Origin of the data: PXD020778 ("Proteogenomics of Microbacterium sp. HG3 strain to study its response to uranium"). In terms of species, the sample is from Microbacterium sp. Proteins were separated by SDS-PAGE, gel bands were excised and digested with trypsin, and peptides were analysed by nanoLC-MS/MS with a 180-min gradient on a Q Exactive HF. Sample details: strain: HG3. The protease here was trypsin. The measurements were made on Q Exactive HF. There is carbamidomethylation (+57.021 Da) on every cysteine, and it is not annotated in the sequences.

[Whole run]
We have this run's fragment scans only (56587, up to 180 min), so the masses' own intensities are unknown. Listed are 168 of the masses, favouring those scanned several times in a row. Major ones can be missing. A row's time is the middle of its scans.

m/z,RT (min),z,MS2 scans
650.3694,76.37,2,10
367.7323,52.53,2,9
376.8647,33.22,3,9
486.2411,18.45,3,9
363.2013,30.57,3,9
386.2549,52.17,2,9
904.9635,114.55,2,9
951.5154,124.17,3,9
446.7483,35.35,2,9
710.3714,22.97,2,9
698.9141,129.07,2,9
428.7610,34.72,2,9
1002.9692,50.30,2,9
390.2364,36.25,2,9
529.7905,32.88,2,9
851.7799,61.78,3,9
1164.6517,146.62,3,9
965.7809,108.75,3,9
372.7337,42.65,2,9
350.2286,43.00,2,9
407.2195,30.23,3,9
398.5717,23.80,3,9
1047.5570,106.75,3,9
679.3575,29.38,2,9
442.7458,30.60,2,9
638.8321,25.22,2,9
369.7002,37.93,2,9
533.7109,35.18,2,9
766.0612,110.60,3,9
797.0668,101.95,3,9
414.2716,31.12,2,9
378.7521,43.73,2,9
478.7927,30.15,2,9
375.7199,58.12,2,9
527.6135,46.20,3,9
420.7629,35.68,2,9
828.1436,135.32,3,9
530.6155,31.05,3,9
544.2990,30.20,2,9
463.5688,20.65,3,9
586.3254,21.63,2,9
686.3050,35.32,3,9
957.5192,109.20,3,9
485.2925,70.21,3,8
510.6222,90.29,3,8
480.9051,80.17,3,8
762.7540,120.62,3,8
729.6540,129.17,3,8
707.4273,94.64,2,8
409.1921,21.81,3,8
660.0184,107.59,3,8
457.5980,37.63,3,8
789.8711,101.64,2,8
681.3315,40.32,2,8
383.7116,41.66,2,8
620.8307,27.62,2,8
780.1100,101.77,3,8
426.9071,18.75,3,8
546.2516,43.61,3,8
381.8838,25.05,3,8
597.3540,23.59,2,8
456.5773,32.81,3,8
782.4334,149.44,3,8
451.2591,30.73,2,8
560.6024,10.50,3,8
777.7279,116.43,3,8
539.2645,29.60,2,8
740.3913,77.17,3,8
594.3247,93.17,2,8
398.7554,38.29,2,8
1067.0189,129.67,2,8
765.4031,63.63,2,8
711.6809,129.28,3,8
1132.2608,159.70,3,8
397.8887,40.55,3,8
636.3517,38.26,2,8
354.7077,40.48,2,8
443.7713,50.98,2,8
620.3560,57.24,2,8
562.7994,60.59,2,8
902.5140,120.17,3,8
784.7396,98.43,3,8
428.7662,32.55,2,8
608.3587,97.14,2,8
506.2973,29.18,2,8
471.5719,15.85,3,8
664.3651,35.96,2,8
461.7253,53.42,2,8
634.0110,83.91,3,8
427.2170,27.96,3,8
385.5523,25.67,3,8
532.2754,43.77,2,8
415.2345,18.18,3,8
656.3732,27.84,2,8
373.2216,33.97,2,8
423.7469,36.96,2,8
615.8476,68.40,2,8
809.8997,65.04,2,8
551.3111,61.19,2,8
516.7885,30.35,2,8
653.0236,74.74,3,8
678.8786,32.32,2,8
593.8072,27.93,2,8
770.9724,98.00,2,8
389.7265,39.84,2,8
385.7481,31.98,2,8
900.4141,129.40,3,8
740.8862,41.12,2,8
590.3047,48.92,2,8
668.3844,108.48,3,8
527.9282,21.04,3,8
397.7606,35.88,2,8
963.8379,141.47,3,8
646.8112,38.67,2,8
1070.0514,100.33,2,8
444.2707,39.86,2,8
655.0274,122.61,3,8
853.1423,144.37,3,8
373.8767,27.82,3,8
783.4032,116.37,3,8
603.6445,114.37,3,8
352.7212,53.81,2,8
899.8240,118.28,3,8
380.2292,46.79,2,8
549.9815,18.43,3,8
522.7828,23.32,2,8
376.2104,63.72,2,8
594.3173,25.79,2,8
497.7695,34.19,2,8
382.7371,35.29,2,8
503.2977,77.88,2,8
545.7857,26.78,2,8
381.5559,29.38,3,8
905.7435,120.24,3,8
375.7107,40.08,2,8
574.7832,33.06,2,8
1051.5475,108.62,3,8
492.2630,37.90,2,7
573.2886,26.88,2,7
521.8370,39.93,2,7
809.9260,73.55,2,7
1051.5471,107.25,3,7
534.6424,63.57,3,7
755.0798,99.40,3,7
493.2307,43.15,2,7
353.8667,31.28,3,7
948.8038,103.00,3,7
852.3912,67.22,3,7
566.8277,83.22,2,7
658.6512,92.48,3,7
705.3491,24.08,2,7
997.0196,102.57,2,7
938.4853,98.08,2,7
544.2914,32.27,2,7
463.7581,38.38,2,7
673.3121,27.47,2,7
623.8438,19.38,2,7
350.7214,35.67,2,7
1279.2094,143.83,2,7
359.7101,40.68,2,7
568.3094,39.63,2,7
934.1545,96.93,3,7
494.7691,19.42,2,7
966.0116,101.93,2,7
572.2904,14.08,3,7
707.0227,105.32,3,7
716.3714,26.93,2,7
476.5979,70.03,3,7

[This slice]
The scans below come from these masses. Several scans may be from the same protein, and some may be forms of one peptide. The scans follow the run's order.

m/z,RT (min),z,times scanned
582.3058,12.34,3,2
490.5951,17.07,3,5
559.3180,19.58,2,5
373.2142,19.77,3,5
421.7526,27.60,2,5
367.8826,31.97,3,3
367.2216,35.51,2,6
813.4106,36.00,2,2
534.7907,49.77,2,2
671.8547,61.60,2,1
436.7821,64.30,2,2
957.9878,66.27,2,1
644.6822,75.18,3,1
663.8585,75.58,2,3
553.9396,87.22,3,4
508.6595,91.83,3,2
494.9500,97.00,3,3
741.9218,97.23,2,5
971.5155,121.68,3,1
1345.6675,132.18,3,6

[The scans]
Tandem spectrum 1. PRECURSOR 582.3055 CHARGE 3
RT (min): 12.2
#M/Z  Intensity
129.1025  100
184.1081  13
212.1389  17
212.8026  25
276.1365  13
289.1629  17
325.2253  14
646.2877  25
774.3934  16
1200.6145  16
Suggested sequence: M[Oxidation]KIGVPTEVKNNENR
Estimated confidence: probable
Source protein: Alanine dehydrogenase (ald, A0AAJ5V9D9, Microbacterium maritypicum)
Assignments: 212.1389 -> b2-CH4SO+; 276.1365 -> b2+; 289.1629 -> y2+; 325.2253 -> b3-CH4SO+; 646.2877 -> y5+; 774.3934 -> y6+; 1200.6145 -> y10+

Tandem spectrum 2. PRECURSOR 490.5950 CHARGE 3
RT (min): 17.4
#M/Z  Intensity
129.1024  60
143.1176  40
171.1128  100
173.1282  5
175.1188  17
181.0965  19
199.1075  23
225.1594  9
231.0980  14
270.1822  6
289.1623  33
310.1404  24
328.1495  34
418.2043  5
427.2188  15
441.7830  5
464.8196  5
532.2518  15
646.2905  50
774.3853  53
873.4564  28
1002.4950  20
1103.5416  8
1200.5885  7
Compared with scan 1, the neutral mass is about 275.13 Da lighter. Shared peaks include that scan's y2+, y5+, y6+ and y10+.
Suggested sequence: IGVPTEVKNNENR
Estimated confidence: secure
Source protein: Alanine dehydrogenase (ald, A0AAJ5V9D9, Microbacterium maritypicum)
Assignments: 143.1176 -> a2+; 171.1128 -> b2+; 175.1188 -> y1+; 181.0965 -> internal PT-H2O; 199.1075 -> internal PT; 231.0980 -> internal TE; 270.1822 -> b3+; 289.1623 -> y2+; 310.1404 -> internal PTE-H2O; 328.1495 -> internal PTE; 418.2043 -> y3+; 427.2188 -> internal VPTE; 532.2518 -> y4+; 646.2905 -> y5+; 774.3853 -> y6+; 873.4564 -> y7+; 1002.4950 -> y8+; 1103.5416 -> y9+; 1200.5885 -> y10+

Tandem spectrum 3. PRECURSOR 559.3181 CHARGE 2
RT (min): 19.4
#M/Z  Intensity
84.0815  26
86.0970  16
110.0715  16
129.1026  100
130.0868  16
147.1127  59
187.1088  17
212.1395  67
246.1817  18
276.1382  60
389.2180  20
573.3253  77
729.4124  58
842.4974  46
Suggested sequence: M[Oxidation]KIGVPTEVK
Estimated confidence: secure
Source protein: Alanine dehydrogenase (ald, A0AAJ5V9D9, Microbacterium maritypicum)
Assignments: 84.0815 -> imm. K-NH3; 86.0970 -> imm. L/I; 129.1026 -> y1-H2O+; 130.0868 -> y1-NH3+; 147.1127 -> y1+; 212.1395 -> b2-CH4SO+; 246.1817 -> y2+; 276.1382 -> b2+; 389.2180 -> b3+; 573.3253 -> y5+; 729.4124 -> y7+; 842.4974 -> y8+

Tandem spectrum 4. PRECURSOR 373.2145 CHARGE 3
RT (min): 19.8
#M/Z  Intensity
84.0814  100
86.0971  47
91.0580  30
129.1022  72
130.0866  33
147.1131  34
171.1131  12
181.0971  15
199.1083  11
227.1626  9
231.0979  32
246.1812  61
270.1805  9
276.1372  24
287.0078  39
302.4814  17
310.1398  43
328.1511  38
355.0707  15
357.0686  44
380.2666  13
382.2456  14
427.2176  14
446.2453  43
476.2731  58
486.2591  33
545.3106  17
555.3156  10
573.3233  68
Same neutral mass as scan 3, in a different charge state and at about the same time. The peaks in common include scan 3's b2+, y1+, y2+ and y5+.
Suggested sequence: M[Oxidation]KIGVPTEVK
Estimated confidence: secure
Source protein: Alanine dehydrogenase (ald, A0AAJ5V9D9, Microbacterium maritypicum)
Assignments: 84.0814 -> imm. K-NH3; 86.0971 -> imm. L/I; 129.1022 -> y1-H2O+; 130.0866 -> y1-NH3+; 147.1131 -> y1+; 171.1131 -> internal IG; 181.0971 -> internal PT-H2O; 199.1083 -> internal PT; 231.0979 -> internal TE; 246.1812 -> y2+; 270.1805 -> internal IGV; 276.1372 -> b2+; 310.1398 -> internal PTE-H2O; 328.1511 -> internal PTE; 382.2456 -> b4-CH4SO+; 427.2176 -> internal VPTE; 446.2453 -> b4+; 476.2731 -> y4+; 486.2591 -> b9++; 545.3106 -> b5+; 555.3156 -> y5-H2O+; 573.3233 -> y5+

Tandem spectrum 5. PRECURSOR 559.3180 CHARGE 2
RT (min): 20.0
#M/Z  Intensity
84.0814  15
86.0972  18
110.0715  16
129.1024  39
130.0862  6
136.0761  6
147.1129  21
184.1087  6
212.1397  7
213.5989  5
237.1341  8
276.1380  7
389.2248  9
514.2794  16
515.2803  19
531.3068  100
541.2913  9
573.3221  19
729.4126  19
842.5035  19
The same precursor as scan 3. The peaks in common include that scan's b2+, b3+, y1+, y5+, y7+ and y8+.
Suggested sequence: M[Oxidation]KIGVPTEVK
Estimated confidence: probable
Source protein: Alanine dehydrogenase (ald, A0AAJ5V9D9, Microbacterium maritypicum)
Assignments: 84.0814 -> imm. K-NH3; 86.0972 -> imm. L/I; 129.1024 -> y1-H2O+; 130.0862 -> y1-NH3+; 147.1129 -> y1+; 212.1397 -> b2-CH4SO+; 276.1380 -> b2+; 389.2248 -> b3+; 573.3221 -> y5+; 729.4126 -> y7+; 842.5035 -> y8+

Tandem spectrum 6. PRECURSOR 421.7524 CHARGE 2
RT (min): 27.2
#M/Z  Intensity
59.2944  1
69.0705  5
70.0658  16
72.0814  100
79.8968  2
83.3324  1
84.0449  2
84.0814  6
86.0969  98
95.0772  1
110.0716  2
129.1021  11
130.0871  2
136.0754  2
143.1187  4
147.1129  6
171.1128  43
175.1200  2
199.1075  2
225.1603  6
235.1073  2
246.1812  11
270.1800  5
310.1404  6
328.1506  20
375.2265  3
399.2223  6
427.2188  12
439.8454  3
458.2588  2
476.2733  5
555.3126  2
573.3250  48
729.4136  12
Against scan 2, the neutral mass is about 627.27 Da lighter. Recurring here: that scan's b2+ and b3+. Moved by the same mass: scan 2's y6+ to 147.1129 (y1+ here), y7+ to 246.1812 (y2+ here), y8+ to 375.2265 (y3+ here), y9+ to 476.2733 (y4+ here), y10+ to 573.3250 (y5+ here).
Suggested sequence: IGVPTEVK
Estimated confidence: secure
Source protein: Alanine dehydrogenase (ald, A0AAJ5V9D9, Microbacterium maritypicum)
Assignments: 70.0658 -> imm. P; 72.0814 -> imm. V; 84.0449 -> imm. E-H2O; 84.0814 -> imm. K-NH3; 86.0969 -> imm. L/I; 129.1021 -> y1-H2O+; 130.0871 -> y1-NH3+; 143.1187 -> a2+; 147.1129 -> y1+; 171.1128 -> b2+; 199.1075 -> internal PT; 246.1812 -> y2+; 270.1800 -> b3+; 310.1404 -> internal PTE-H2O; 328.1506 -> internal PTE; 375.2265 -> y3+; 427.2188 -> internal VPTE; 458.2588 -> y4-H2O+; 476.2733 -> y4+; 555.3126 -> y5-H2O+; 573.3250 -> y5+; 729.4136 -> y7+

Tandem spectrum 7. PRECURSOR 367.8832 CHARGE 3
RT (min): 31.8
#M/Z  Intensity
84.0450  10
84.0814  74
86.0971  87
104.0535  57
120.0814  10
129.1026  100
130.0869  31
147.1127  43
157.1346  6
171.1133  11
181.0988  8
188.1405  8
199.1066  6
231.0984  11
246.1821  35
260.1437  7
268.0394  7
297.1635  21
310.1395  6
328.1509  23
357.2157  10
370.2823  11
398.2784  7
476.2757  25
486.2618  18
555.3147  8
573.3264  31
Relative to scan 5, the neutral mass is about 15.99 Da lighter. The peaks in common include that scan's y1+ and y5+. Moved by the same mass: scan 5's b2+ to 260.1437.
Suggested sequence: MKIGVPTEVK
Estimated confidence: secure
Source protein: Alanine dehydrogenase (ald, A0AAJ5V9D9, Microbacterium maritypicum)
Assignments: 84.0450 -> imm. E-H2O; 84.0814 -> imm. K-NH3; 86.0971 -> imm. L/I; 104.0535 -> imm. M; 129.1026 -> y1-H2O+; 130.0869 -> y1-NH3+; 147.1127 -> y1+; 171.1133 -> internal IG; 181.0988 -> internal PT-H2O; 199.1066 -> internal PT; 231.0984 -> internal TE; 246.1821 -> y2+; 260.1437 -> b2+; 310.1395 -> internal PTE-H2O; 328.1509 -> internal PTE; 357.2157 -> y3-H2O+; 398.2784 -> internal KIGV; 476.2757 -> y4+; 555.3147 -> y5-H2O+; 573.3264 -> y5+

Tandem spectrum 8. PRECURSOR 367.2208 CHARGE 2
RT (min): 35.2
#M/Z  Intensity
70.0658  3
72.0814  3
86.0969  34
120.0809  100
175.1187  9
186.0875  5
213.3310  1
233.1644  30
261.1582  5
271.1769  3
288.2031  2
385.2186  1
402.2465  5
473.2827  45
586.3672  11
Suggested sequence: FIAGAVR
Estimated confidence: uncertain
Also possible: FAIGAVR (outside chance)
Two adjacent residues could be the other way round.
Assignments (first sequence): 72.0814 -> imm. V; 86.0969 -> imm. L/I; 120.0809 -> imm. F; 175.1187 -> y1+; 233.1644 -> a2+; 261.1582 -> b2+; 385.2186 -> y4-NH3+; 402.2465 -> y4+; 473.2827 -> y5+; 586.3672 -> y6+

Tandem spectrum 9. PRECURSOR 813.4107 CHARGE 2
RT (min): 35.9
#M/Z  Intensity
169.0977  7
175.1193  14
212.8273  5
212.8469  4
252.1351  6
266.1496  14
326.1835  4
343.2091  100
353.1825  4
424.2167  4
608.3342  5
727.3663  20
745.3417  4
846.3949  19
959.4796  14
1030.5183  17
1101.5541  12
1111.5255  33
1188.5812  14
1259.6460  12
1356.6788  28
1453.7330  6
Suggested sequence: ATPPASAALTSEADPAR
Estimated confidence: secure
Assignments: 169.0977 -> internal PA; 175.1193 -> y1+; 252.1351 -> b3-H2O+; 266.1496 -> internal PPA; 326.1835 -> y3-NH3+; 343.2091 -> y3+; 353.1825 -> internal PPAS; 424.2167 -> internal PPASA; 727.3663 -> y15++; 745.3417 -> y7+; 846.3949 -> y8+; 959.4796 -> y9+; 1030.5183 -> y10+; 1101.5541 -> y11+; 1188.5812 -> y12+; 1356.6788 -> y14+; 1453.7330 -> y15+

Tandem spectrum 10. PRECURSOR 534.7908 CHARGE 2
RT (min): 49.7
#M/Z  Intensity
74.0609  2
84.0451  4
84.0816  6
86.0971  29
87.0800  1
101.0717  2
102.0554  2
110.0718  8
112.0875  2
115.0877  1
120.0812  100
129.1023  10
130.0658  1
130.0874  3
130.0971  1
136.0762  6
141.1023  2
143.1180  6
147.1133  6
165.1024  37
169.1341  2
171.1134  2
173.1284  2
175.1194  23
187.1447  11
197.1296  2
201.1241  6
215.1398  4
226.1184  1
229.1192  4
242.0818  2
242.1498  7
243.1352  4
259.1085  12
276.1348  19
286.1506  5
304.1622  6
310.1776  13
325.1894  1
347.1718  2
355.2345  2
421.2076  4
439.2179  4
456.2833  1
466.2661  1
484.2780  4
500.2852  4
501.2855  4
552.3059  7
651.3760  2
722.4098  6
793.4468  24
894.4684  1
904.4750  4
Suggested sequence: FQAAVLEYK
Estimated confidence: secure
Assignments: 84.0451 -> imm. E-H2O; 84.0816 -> imm. K-NH3; 86.0971 -> imm. L/I; 101.0717 -> imm. Q; 102.0554 -> imm. E; 120.0812 -> imm. F; 129.1023 -> y1-H2O+; 130.0874 -> y1-NH3+; 136.0762 -> imm. Y; 143.1180 -> internal AV-CO; 147.1133 -> y1+; 171.1134 -> internal AV; 215.1398 -> internal LE-CO; 242.1498 -> internal AAV; 243.1352 -> internal LE; 259.1085 -> b2-NH3+; 276.1348 -> b2+; 310.1776 -> y2+; 347.1718 -> b3+; 355.2345 -> internal AAVL; 421.2076 -> y3-H2O+; 439.2179 -> y3+; 552.3059 -> y4+; 651.3760 -> y5+; 722.4098 -> y6+; 793.4468 -> y7+; 904.4750 -> y8-NH3+

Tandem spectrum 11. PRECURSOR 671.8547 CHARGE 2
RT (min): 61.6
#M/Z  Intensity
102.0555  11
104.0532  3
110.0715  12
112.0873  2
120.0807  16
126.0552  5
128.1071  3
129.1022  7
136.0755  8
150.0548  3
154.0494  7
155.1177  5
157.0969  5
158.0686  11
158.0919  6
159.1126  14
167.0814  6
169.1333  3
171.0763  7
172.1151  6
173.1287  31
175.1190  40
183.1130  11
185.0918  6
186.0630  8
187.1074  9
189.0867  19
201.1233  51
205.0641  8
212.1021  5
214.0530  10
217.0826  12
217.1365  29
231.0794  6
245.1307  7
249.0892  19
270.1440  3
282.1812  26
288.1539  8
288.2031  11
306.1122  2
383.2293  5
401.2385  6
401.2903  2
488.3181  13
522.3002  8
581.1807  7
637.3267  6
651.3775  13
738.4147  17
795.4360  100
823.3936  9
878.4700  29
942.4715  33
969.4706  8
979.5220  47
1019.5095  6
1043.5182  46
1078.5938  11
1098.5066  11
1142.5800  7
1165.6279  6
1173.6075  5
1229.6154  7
Suggested sequence: LSVTM[Oxidation]GSYSLLR
Estimated confidence: secure
Source protein: Alanine dehydrogenase (ald, A0AAJ5V9D9, Microbacterium maritypicum)
Assignments: 104.0532 -> imm. M; 112.0873 -> imm. R-NH3; 136.0755 -> imm. Y; 158.0919 -> y1-NH3+; 159.1126 -> internal SV-CO; 173.1287 -> a2+; 175.1190 -> y1+; 183.1130 -> b2-H2O+; 187.1074 -> internal SV; 201.1233 -> b2+; 205.0641 -> internal M[Oxidation]G; 231.0794 -> internal TM[Oxidation]-H2O; 249.0892 -> internal TM[Oxidation]; 270.1440 -> internal SVT-H2O; 282.1812 -> b3-H2O+; 288.1539 -> internal SVT; 288.2031 -> y2+; 306.1122 -> internal TM[Oxidation]G; 383.2293 -> b4-H2O+; 401.2385 -> b4+; 401.2903 -> y3+; 488.3181 -> y4+; 651.3775 -> y5+; 738.4147 -> y6+; 795.4360 -> y7+; 878.4700 -> y8-CH4SO+; 942.4715 -> y8+; 979.5220 -> y9-CH4SO+; 1043.5182 -> y9+; 1078.5938 -> y10-CH4SO+; 1142.5800 -> y10+; 1165.6279 -> y11-CH4SO+; 1229.6154 -> y11+

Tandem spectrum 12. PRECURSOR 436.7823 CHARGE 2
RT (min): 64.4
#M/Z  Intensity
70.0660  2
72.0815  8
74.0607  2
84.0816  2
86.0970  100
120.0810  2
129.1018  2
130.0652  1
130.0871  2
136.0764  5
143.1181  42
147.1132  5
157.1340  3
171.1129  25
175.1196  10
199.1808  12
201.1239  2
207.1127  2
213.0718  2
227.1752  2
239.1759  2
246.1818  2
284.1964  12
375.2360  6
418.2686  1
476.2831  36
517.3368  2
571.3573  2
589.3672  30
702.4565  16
Suggested sequence: GLLLTSLR
Estimated confidence: secure
Assignments: 74.0607 -> imm. T; 86.0970 -> imm. L/I; 143.1181 -> a2+; 171.1129 -> b2+; 175.1196 -> y1+; 199.1808 -> internal LL-CO; 201.1239 -> internal SL; 227.1752 -> internal LL; 284.1964 -> b3+; 375.2360 -> y3+; 476.2831 -> y4+; 571.3573 -> y5-H2O+; 589.3672 -> y5+; 702.4565 -> y6+

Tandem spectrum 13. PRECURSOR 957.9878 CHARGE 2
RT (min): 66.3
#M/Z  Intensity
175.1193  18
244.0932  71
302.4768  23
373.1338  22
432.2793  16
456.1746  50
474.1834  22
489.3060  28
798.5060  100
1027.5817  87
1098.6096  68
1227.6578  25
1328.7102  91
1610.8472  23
Suggested sequence: NEETLTEAGGDPVLGVVSK
Estimated confidence: secure
Assignments: 244.0932 -> b2+; 373.1338 -> b3+; 432.2793 -> y4+; 456.1746 -> b4-H2O+; 474.1834 -> b4+; 489.3060 -> y5+; 798.5060 -> y8+; 1027.5817 -> y11+; 1098.6096 -> y12+; 1227.6578 -> y13+; 1328.7102 -> y14+

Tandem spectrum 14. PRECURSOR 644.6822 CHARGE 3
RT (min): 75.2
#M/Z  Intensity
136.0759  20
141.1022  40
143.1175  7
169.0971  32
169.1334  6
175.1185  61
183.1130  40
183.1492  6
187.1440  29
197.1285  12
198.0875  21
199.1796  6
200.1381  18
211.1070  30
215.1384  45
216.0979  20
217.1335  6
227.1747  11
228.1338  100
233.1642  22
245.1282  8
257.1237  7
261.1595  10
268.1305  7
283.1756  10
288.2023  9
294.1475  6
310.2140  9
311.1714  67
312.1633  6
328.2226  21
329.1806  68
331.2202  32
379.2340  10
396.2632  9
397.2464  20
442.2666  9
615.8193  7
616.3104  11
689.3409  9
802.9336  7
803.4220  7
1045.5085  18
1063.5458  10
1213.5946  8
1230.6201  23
Suggested sequence: LNTLLFPAPSAEFAERR
Estimated confidence: probable
Assignments: 141.1022 -> internal PA-CO; 169.0971 -> internal PA; 175.1185 -> y1+; 187.1440 -> internal TL-CO; 197.1285 -> internal TL-H2O; 198.0875 -> internal NT-H2O; 199.1796 -> internal LL-CO; 200.1381 -> a2+; 211.1070 -> b2-NH3+; 215.1384 -> internal TL; 216.0979 -> internal NT; 217.1335 -> internal FP-CO; 227.1747 -> internal LL; 228.1338 -> b2+; 233.1642 -> internal LF-CO; 245.1282 -> internal FP; 261.1595 -> internal LF; 310.2140 -> internal TLL-H2O; 311.1714 -> b3-H2O+; 328.2226 -> internal TLL; 329.1806 -> b3+; 331.2202 -> y2+; 442.2666 -> b4+; 615.8193 -> y11++; 689.3409 -> y12++; 1045.5085 -> y9-NH3+; 1213.5946 -> y11-NH3+; 1230.6201 -> y11+

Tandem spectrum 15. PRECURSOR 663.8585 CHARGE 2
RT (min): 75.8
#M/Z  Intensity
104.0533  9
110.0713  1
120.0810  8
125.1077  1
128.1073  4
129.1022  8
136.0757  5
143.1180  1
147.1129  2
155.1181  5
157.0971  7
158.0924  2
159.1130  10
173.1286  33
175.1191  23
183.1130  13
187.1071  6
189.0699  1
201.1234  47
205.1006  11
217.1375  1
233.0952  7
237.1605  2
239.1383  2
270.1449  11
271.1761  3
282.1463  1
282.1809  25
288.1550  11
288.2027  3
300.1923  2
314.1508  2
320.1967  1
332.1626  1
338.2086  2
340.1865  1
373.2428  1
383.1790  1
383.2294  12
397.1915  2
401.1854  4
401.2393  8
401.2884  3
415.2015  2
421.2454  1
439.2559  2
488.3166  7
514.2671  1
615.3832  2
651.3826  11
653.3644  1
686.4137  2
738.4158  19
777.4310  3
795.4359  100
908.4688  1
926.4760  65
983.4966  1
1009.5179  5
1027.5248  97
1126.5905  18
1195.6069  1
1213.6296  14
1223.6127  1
Against scan 11, this peptide measures about 15.99 Da lighter. Shared peaks include that scan's b4+, y1+, y2+, y3+, y4+, y5+, y6+ and y7+. Moved by the same mass: that scan's y8+ to 926.4760, y9+ to 1027.5248, y10+ to 1126.5905, y11+ to 1213.6296.
Suggested sequence: LSVTMGSYSLLR
Estimated confidence: secure
Source protein: Alanine dehydrogenase (ald, A0AAJ5V9D9, Microbacterium maritypicum)
Assignments: 104.0533 -> imm. M; 136.0757 -> imm. Y; 158.0924 -> y1-NH3+; 159.1130 -> internal SV-CO; 173.1286 -> a2+; 175.1191 -> y1+; 183.1130 -> b2-H2O+; 187.1071 -> internal SV; 189.0699 -> internal MG; 201.1234 -> b2+; 205.1006 -> internal TM-CO; 233.0952 -> internal TM; 270.1449 -> internal SVT-H2O; 271.1761 -> y2-NH3+; 282.1809 -> b3-H2O+; 288.1550 -> internal SVT; 288.2027 -> y2+; 300.1923 -> b3+; 314.1508 -> internal VTM-H2O; 332.1626 -> internal VTM; 373.2428 -> a4+; 383.2294 -> b4-H2O+; 401.2393 -> b4+; 401.2884 -> y3+; 488.3166 -> y4+; 514.2671 -> y9++; 651.3826 -> y5+; 738.4158 -> y6+; 777.4310 -> y7-H2O+; 795.4359 -> y7+; 908.4688 -> y8-H2O+; 926.4760 -> y8+; 1009.5179 -> y9-H2O+; 1027.5248 -> y9+; 1126.5905 -> y10+; 1195.6069 -> y11-H2O+; 1213.6296 -> y11+

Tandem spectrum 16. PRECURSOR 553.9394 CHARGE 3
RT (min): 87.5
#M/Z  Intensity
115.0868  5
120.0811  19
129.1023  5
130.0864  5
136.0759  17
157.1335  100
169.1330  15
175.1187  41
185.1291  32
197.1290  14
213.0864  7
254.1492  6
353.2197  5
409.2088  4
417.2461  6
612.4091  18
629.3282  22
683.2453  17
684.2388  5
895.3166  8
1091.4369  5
Suggested sequence: unassigned

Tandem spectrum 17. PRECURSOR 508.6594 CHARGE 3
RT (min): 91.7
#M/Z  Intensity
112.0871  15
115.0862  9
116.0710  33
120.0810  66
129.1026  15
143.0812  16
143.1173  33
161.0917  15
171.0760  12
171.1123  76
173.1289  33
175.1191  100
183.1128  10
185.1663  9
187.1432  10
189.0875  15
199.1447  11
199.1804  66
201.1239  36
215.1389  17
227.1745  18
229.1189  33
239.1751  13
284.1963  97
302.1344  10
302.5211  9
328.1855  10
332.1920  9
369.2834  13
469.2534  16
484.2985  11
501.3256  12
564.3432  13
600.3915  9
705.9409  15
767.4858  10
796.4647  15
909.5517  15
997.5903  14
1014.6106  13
Suggested sequence: IGLILTEALVGLRR
Estimated confidence: secure
Assignments: 112.0871 -> imm. R-NH3; 143.1173 -> a2+; 171.1123 -> b2+; 175.1191 -> y1+; 187.1432 -> internal LT-CO; 199.1804 -> internal LI-CO; 215.1389 -> internal LT; 227.1745 -> internal LI; 284.1963 -> b3+; 302.1344 -> internal TEA; 484.2985 -> y4-NH3+; 501.3256 -> y4+; 564.3432 -> y10++; 600.3915 -> y5+; 705.9409 -> y13++; 767.4858 -> y7-NH3+; 997.5903 -> y9-NH3+; 1014.6106 -> y9+
Probably co-isolated: STVEVVLTILHAGGK, charge 3, m/z 508.63; its peaks: 189.0875 -> b2+; 332.1920 -> y4+; 469.2534 -> y5+; 796.4647 -> y8+; 909.5517 -> y9+

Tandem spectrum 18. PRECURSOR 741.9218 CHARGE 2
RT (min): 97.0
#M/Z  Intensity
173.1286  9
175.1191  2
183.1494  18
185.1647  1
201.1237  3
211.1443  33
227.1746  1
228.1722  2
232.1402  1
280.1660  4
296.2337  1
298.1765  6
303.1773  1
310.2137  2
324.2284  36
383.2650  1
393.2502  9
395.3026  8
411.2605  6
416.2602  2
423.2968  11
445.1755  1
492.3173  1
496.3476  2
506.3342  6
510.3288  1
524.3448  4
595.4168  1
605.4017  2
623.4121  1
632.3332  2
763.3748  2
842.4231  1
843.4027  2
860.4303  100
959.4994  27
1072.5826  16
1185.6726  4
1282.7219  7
Suggested sequence: SLPLLVPMSEIAGR
Estimated confidence: secure
Source protein: Alanine dehydrogenase (ald, A0AAJ5V9D9, Microbacterium maritypicum)
Assignments: 173.1286 -> a2+; 175.1191 -> y1+; 183.1494 -> internal LP-CO; 201.1237 -> b2+; 211.1443 -> internal LP; 227.1746 -> internal LL; 232.1402 -> y2+; 280.1660 -> b3-H2O+; 298.1765 -> b3+; 303.1773 -> y3+; 310.2137 -> internal LVP; 324.2284 -> internal LPL; 383.2650 -> a4+; 393.2502 -> b4-H2O+; 411.2605 -> b4+; 416.2602 -> y4+; 423.2968 -> internal PLLV; 445.1755 -> internal PMSE; 496.3476 -> a5+; 506.3342 -> b5-H2O+; 524.3448 -> b5+; 595.4168 -> a6+; 605.4017 -> b6-H2O+; 623.4121 -> b6+; 632.3332 -> y6+; 763.3748 -> y7+; 842.4231 -> y8-H2O+; 843.4027 -> y8-NH3+; 860.4303 -> y8+; 959.4994 -> y9+; 1072.5826 -> y10+; 1185.6726 -> y11+; 1282.7219 -> y12+

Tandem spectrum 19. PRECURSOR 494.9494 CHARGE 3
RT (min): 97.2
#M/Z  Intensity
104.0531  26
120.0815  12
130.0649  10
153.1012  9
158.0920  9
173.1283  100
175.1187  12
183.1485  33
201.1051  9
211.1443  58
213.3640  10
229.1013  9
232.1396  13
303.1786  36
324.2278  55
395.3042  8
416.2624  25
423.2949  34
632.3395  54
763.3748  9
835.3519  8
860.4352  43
The same neutral mass as scan 18, in a different charge state and at about the same time. The peaks in common include that scan's y1+, y2+, y3+, y4+, y6+, y7+ and y8+.
Suggested sequence: SLPLLVPMSEIAGR
Estimated confidence: secure
Source protein: Alanine dehydrogenase (ald, A0AAJ5V9D9, Microbacterium maritypicum)
Assignments: 104.0531 -> imm. M; 158.0920 -> y1-NH3+; 173.1283 -> a2+; 175.1187 -> y1+; 183.1485 -> internal LP-CO; 201.1051 -> internal PM-CO; 211.1443 -> internal LP; 229.1013 -> internal PM; 232.1396 -> y2+; 303.1786 -> y3+; 324.2278 -> internal LPL; 416.2624 -> y4+; 423.2949 -> internal PLLV; 632.3395 -> y6+; 763.3748 -> y7+; 860.4352 -> y8+

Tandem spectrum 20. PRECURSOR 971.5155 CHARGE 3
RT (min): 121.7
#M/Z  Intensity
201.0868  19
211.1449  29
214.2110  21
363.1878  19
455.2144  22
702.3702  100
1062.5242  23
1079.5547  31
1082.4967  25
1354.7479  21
Suggested sequence: LTIWM[Oxidation]HPAIPLILAFDGATMPEIDTK selected as M+2
Estimated confidence: uncertain
Assignments: 211.1449 -> internal IP; 363.1878 -> y3+; 455.2144 -> internal PEID; 702.3702 -> y6+; 1062.5242 -> y10+; 1079.5547 -> b9+

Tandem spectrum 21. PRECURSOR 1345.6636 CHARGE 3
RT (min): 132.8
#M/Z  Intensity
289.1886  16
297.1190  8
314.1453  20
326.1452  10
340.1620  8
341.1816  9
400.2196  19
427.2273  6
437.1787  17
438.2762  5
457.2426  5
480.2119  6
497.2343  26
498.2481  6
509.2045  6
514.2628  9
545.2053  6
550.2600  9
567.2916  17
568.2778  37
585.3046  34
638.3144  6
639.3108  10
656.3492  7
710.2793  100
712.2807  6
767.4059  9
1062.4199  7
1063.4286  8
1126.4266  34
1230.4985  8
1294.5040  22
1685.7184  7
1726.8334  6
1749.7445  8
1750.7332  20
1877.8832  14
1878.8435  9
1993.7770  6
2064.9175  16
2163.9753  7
Suggested sequence: SALQNAASIAALFLTTEAVVADKPEKTPAPM[Oxidation]GDPSGGMDF
Estimated confidence: uncertain
Assignments: 314.1453 -> internal QNA; 341.1816 -> internal DKP; 400.2196 -> b4+; 427.2273 -> internal ALQN; 497.2343 -> b5-NH3+; 514.2628 -> b5+; 545.2053 -> internal PSGGMD; 567.2916 -> b6-H2O+; 568.2778 -> b6-NH3+; 585.3046 -> b6+; 638.3144 -> b7-H2O+; 639.3108 -> b7-NH3+; 656.3492 -> b7+; 710.2793 -> y7+; 1062.4199 -> y11-CH4SO+; 1063.4286 -> y11-CH4SO+ isotope; 1126.4266 -> y11+; 1294.5040 -> y13+; 1749.7445 -> y17+

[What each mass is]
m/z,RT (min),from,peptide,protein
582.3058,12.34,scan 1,M[Oxidation]KIGVPTEVKNNENR,ald
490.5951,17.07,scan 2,IGVPTEVKNNENR,ald
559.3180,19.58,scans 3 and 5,M[Oxidation]KIGVPTEVK,ald
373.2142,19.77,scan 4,M[Oxidation]KIGVPTEVK,ald
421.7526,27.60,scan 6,IGVPTEVK,ald
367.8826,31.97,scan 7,MKIGVPTEVK,ald
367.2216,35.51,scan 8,FIAGAVR (only a guess),-
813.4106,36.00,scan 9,ATPPASAALTSEADPAR,-
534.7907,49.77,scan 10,FQAAVLEYK,-
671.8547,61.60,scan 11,LSVTM[Oxidation]GSYSLLR,ald
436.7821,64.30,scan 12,GLLLTSLR,-
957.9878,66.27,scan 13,NEETLTEAGGDPVLGVVSK,-
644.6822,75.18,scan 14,LNTLLFPAPSAEFAERR,-
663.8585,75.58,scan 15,LSVTMGSYSLLR,ald
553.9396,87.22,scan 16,no label,-
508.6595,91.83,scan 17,IGLILTEALVGLRR,-
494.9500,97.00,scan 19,SLPLLVPMSEIAGR,ald
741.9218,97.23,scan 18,SLPLLVPMSEIAGR,ald
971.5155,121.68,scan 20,LTIWM[Oxidation]HPAIPLILAFDGATMPEIDTK selected as M+2 (uncertain),-
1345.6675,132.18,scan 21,SALQNAASIAALFLTTEAVVADKPEKTPAPM[Oxidation]GDPSGGMDF (uncertain),-

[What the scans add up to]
- Scans 1, 2, 3, 4, 5, 6, 7, 11, 15, 18 and 19: 6 peptides of Alanine dehydrogenase (ald, A0AAJ5V9D9, Microbacterium maritypicum). These scans cover residues 1-15 and 126-151 of its 364 residues.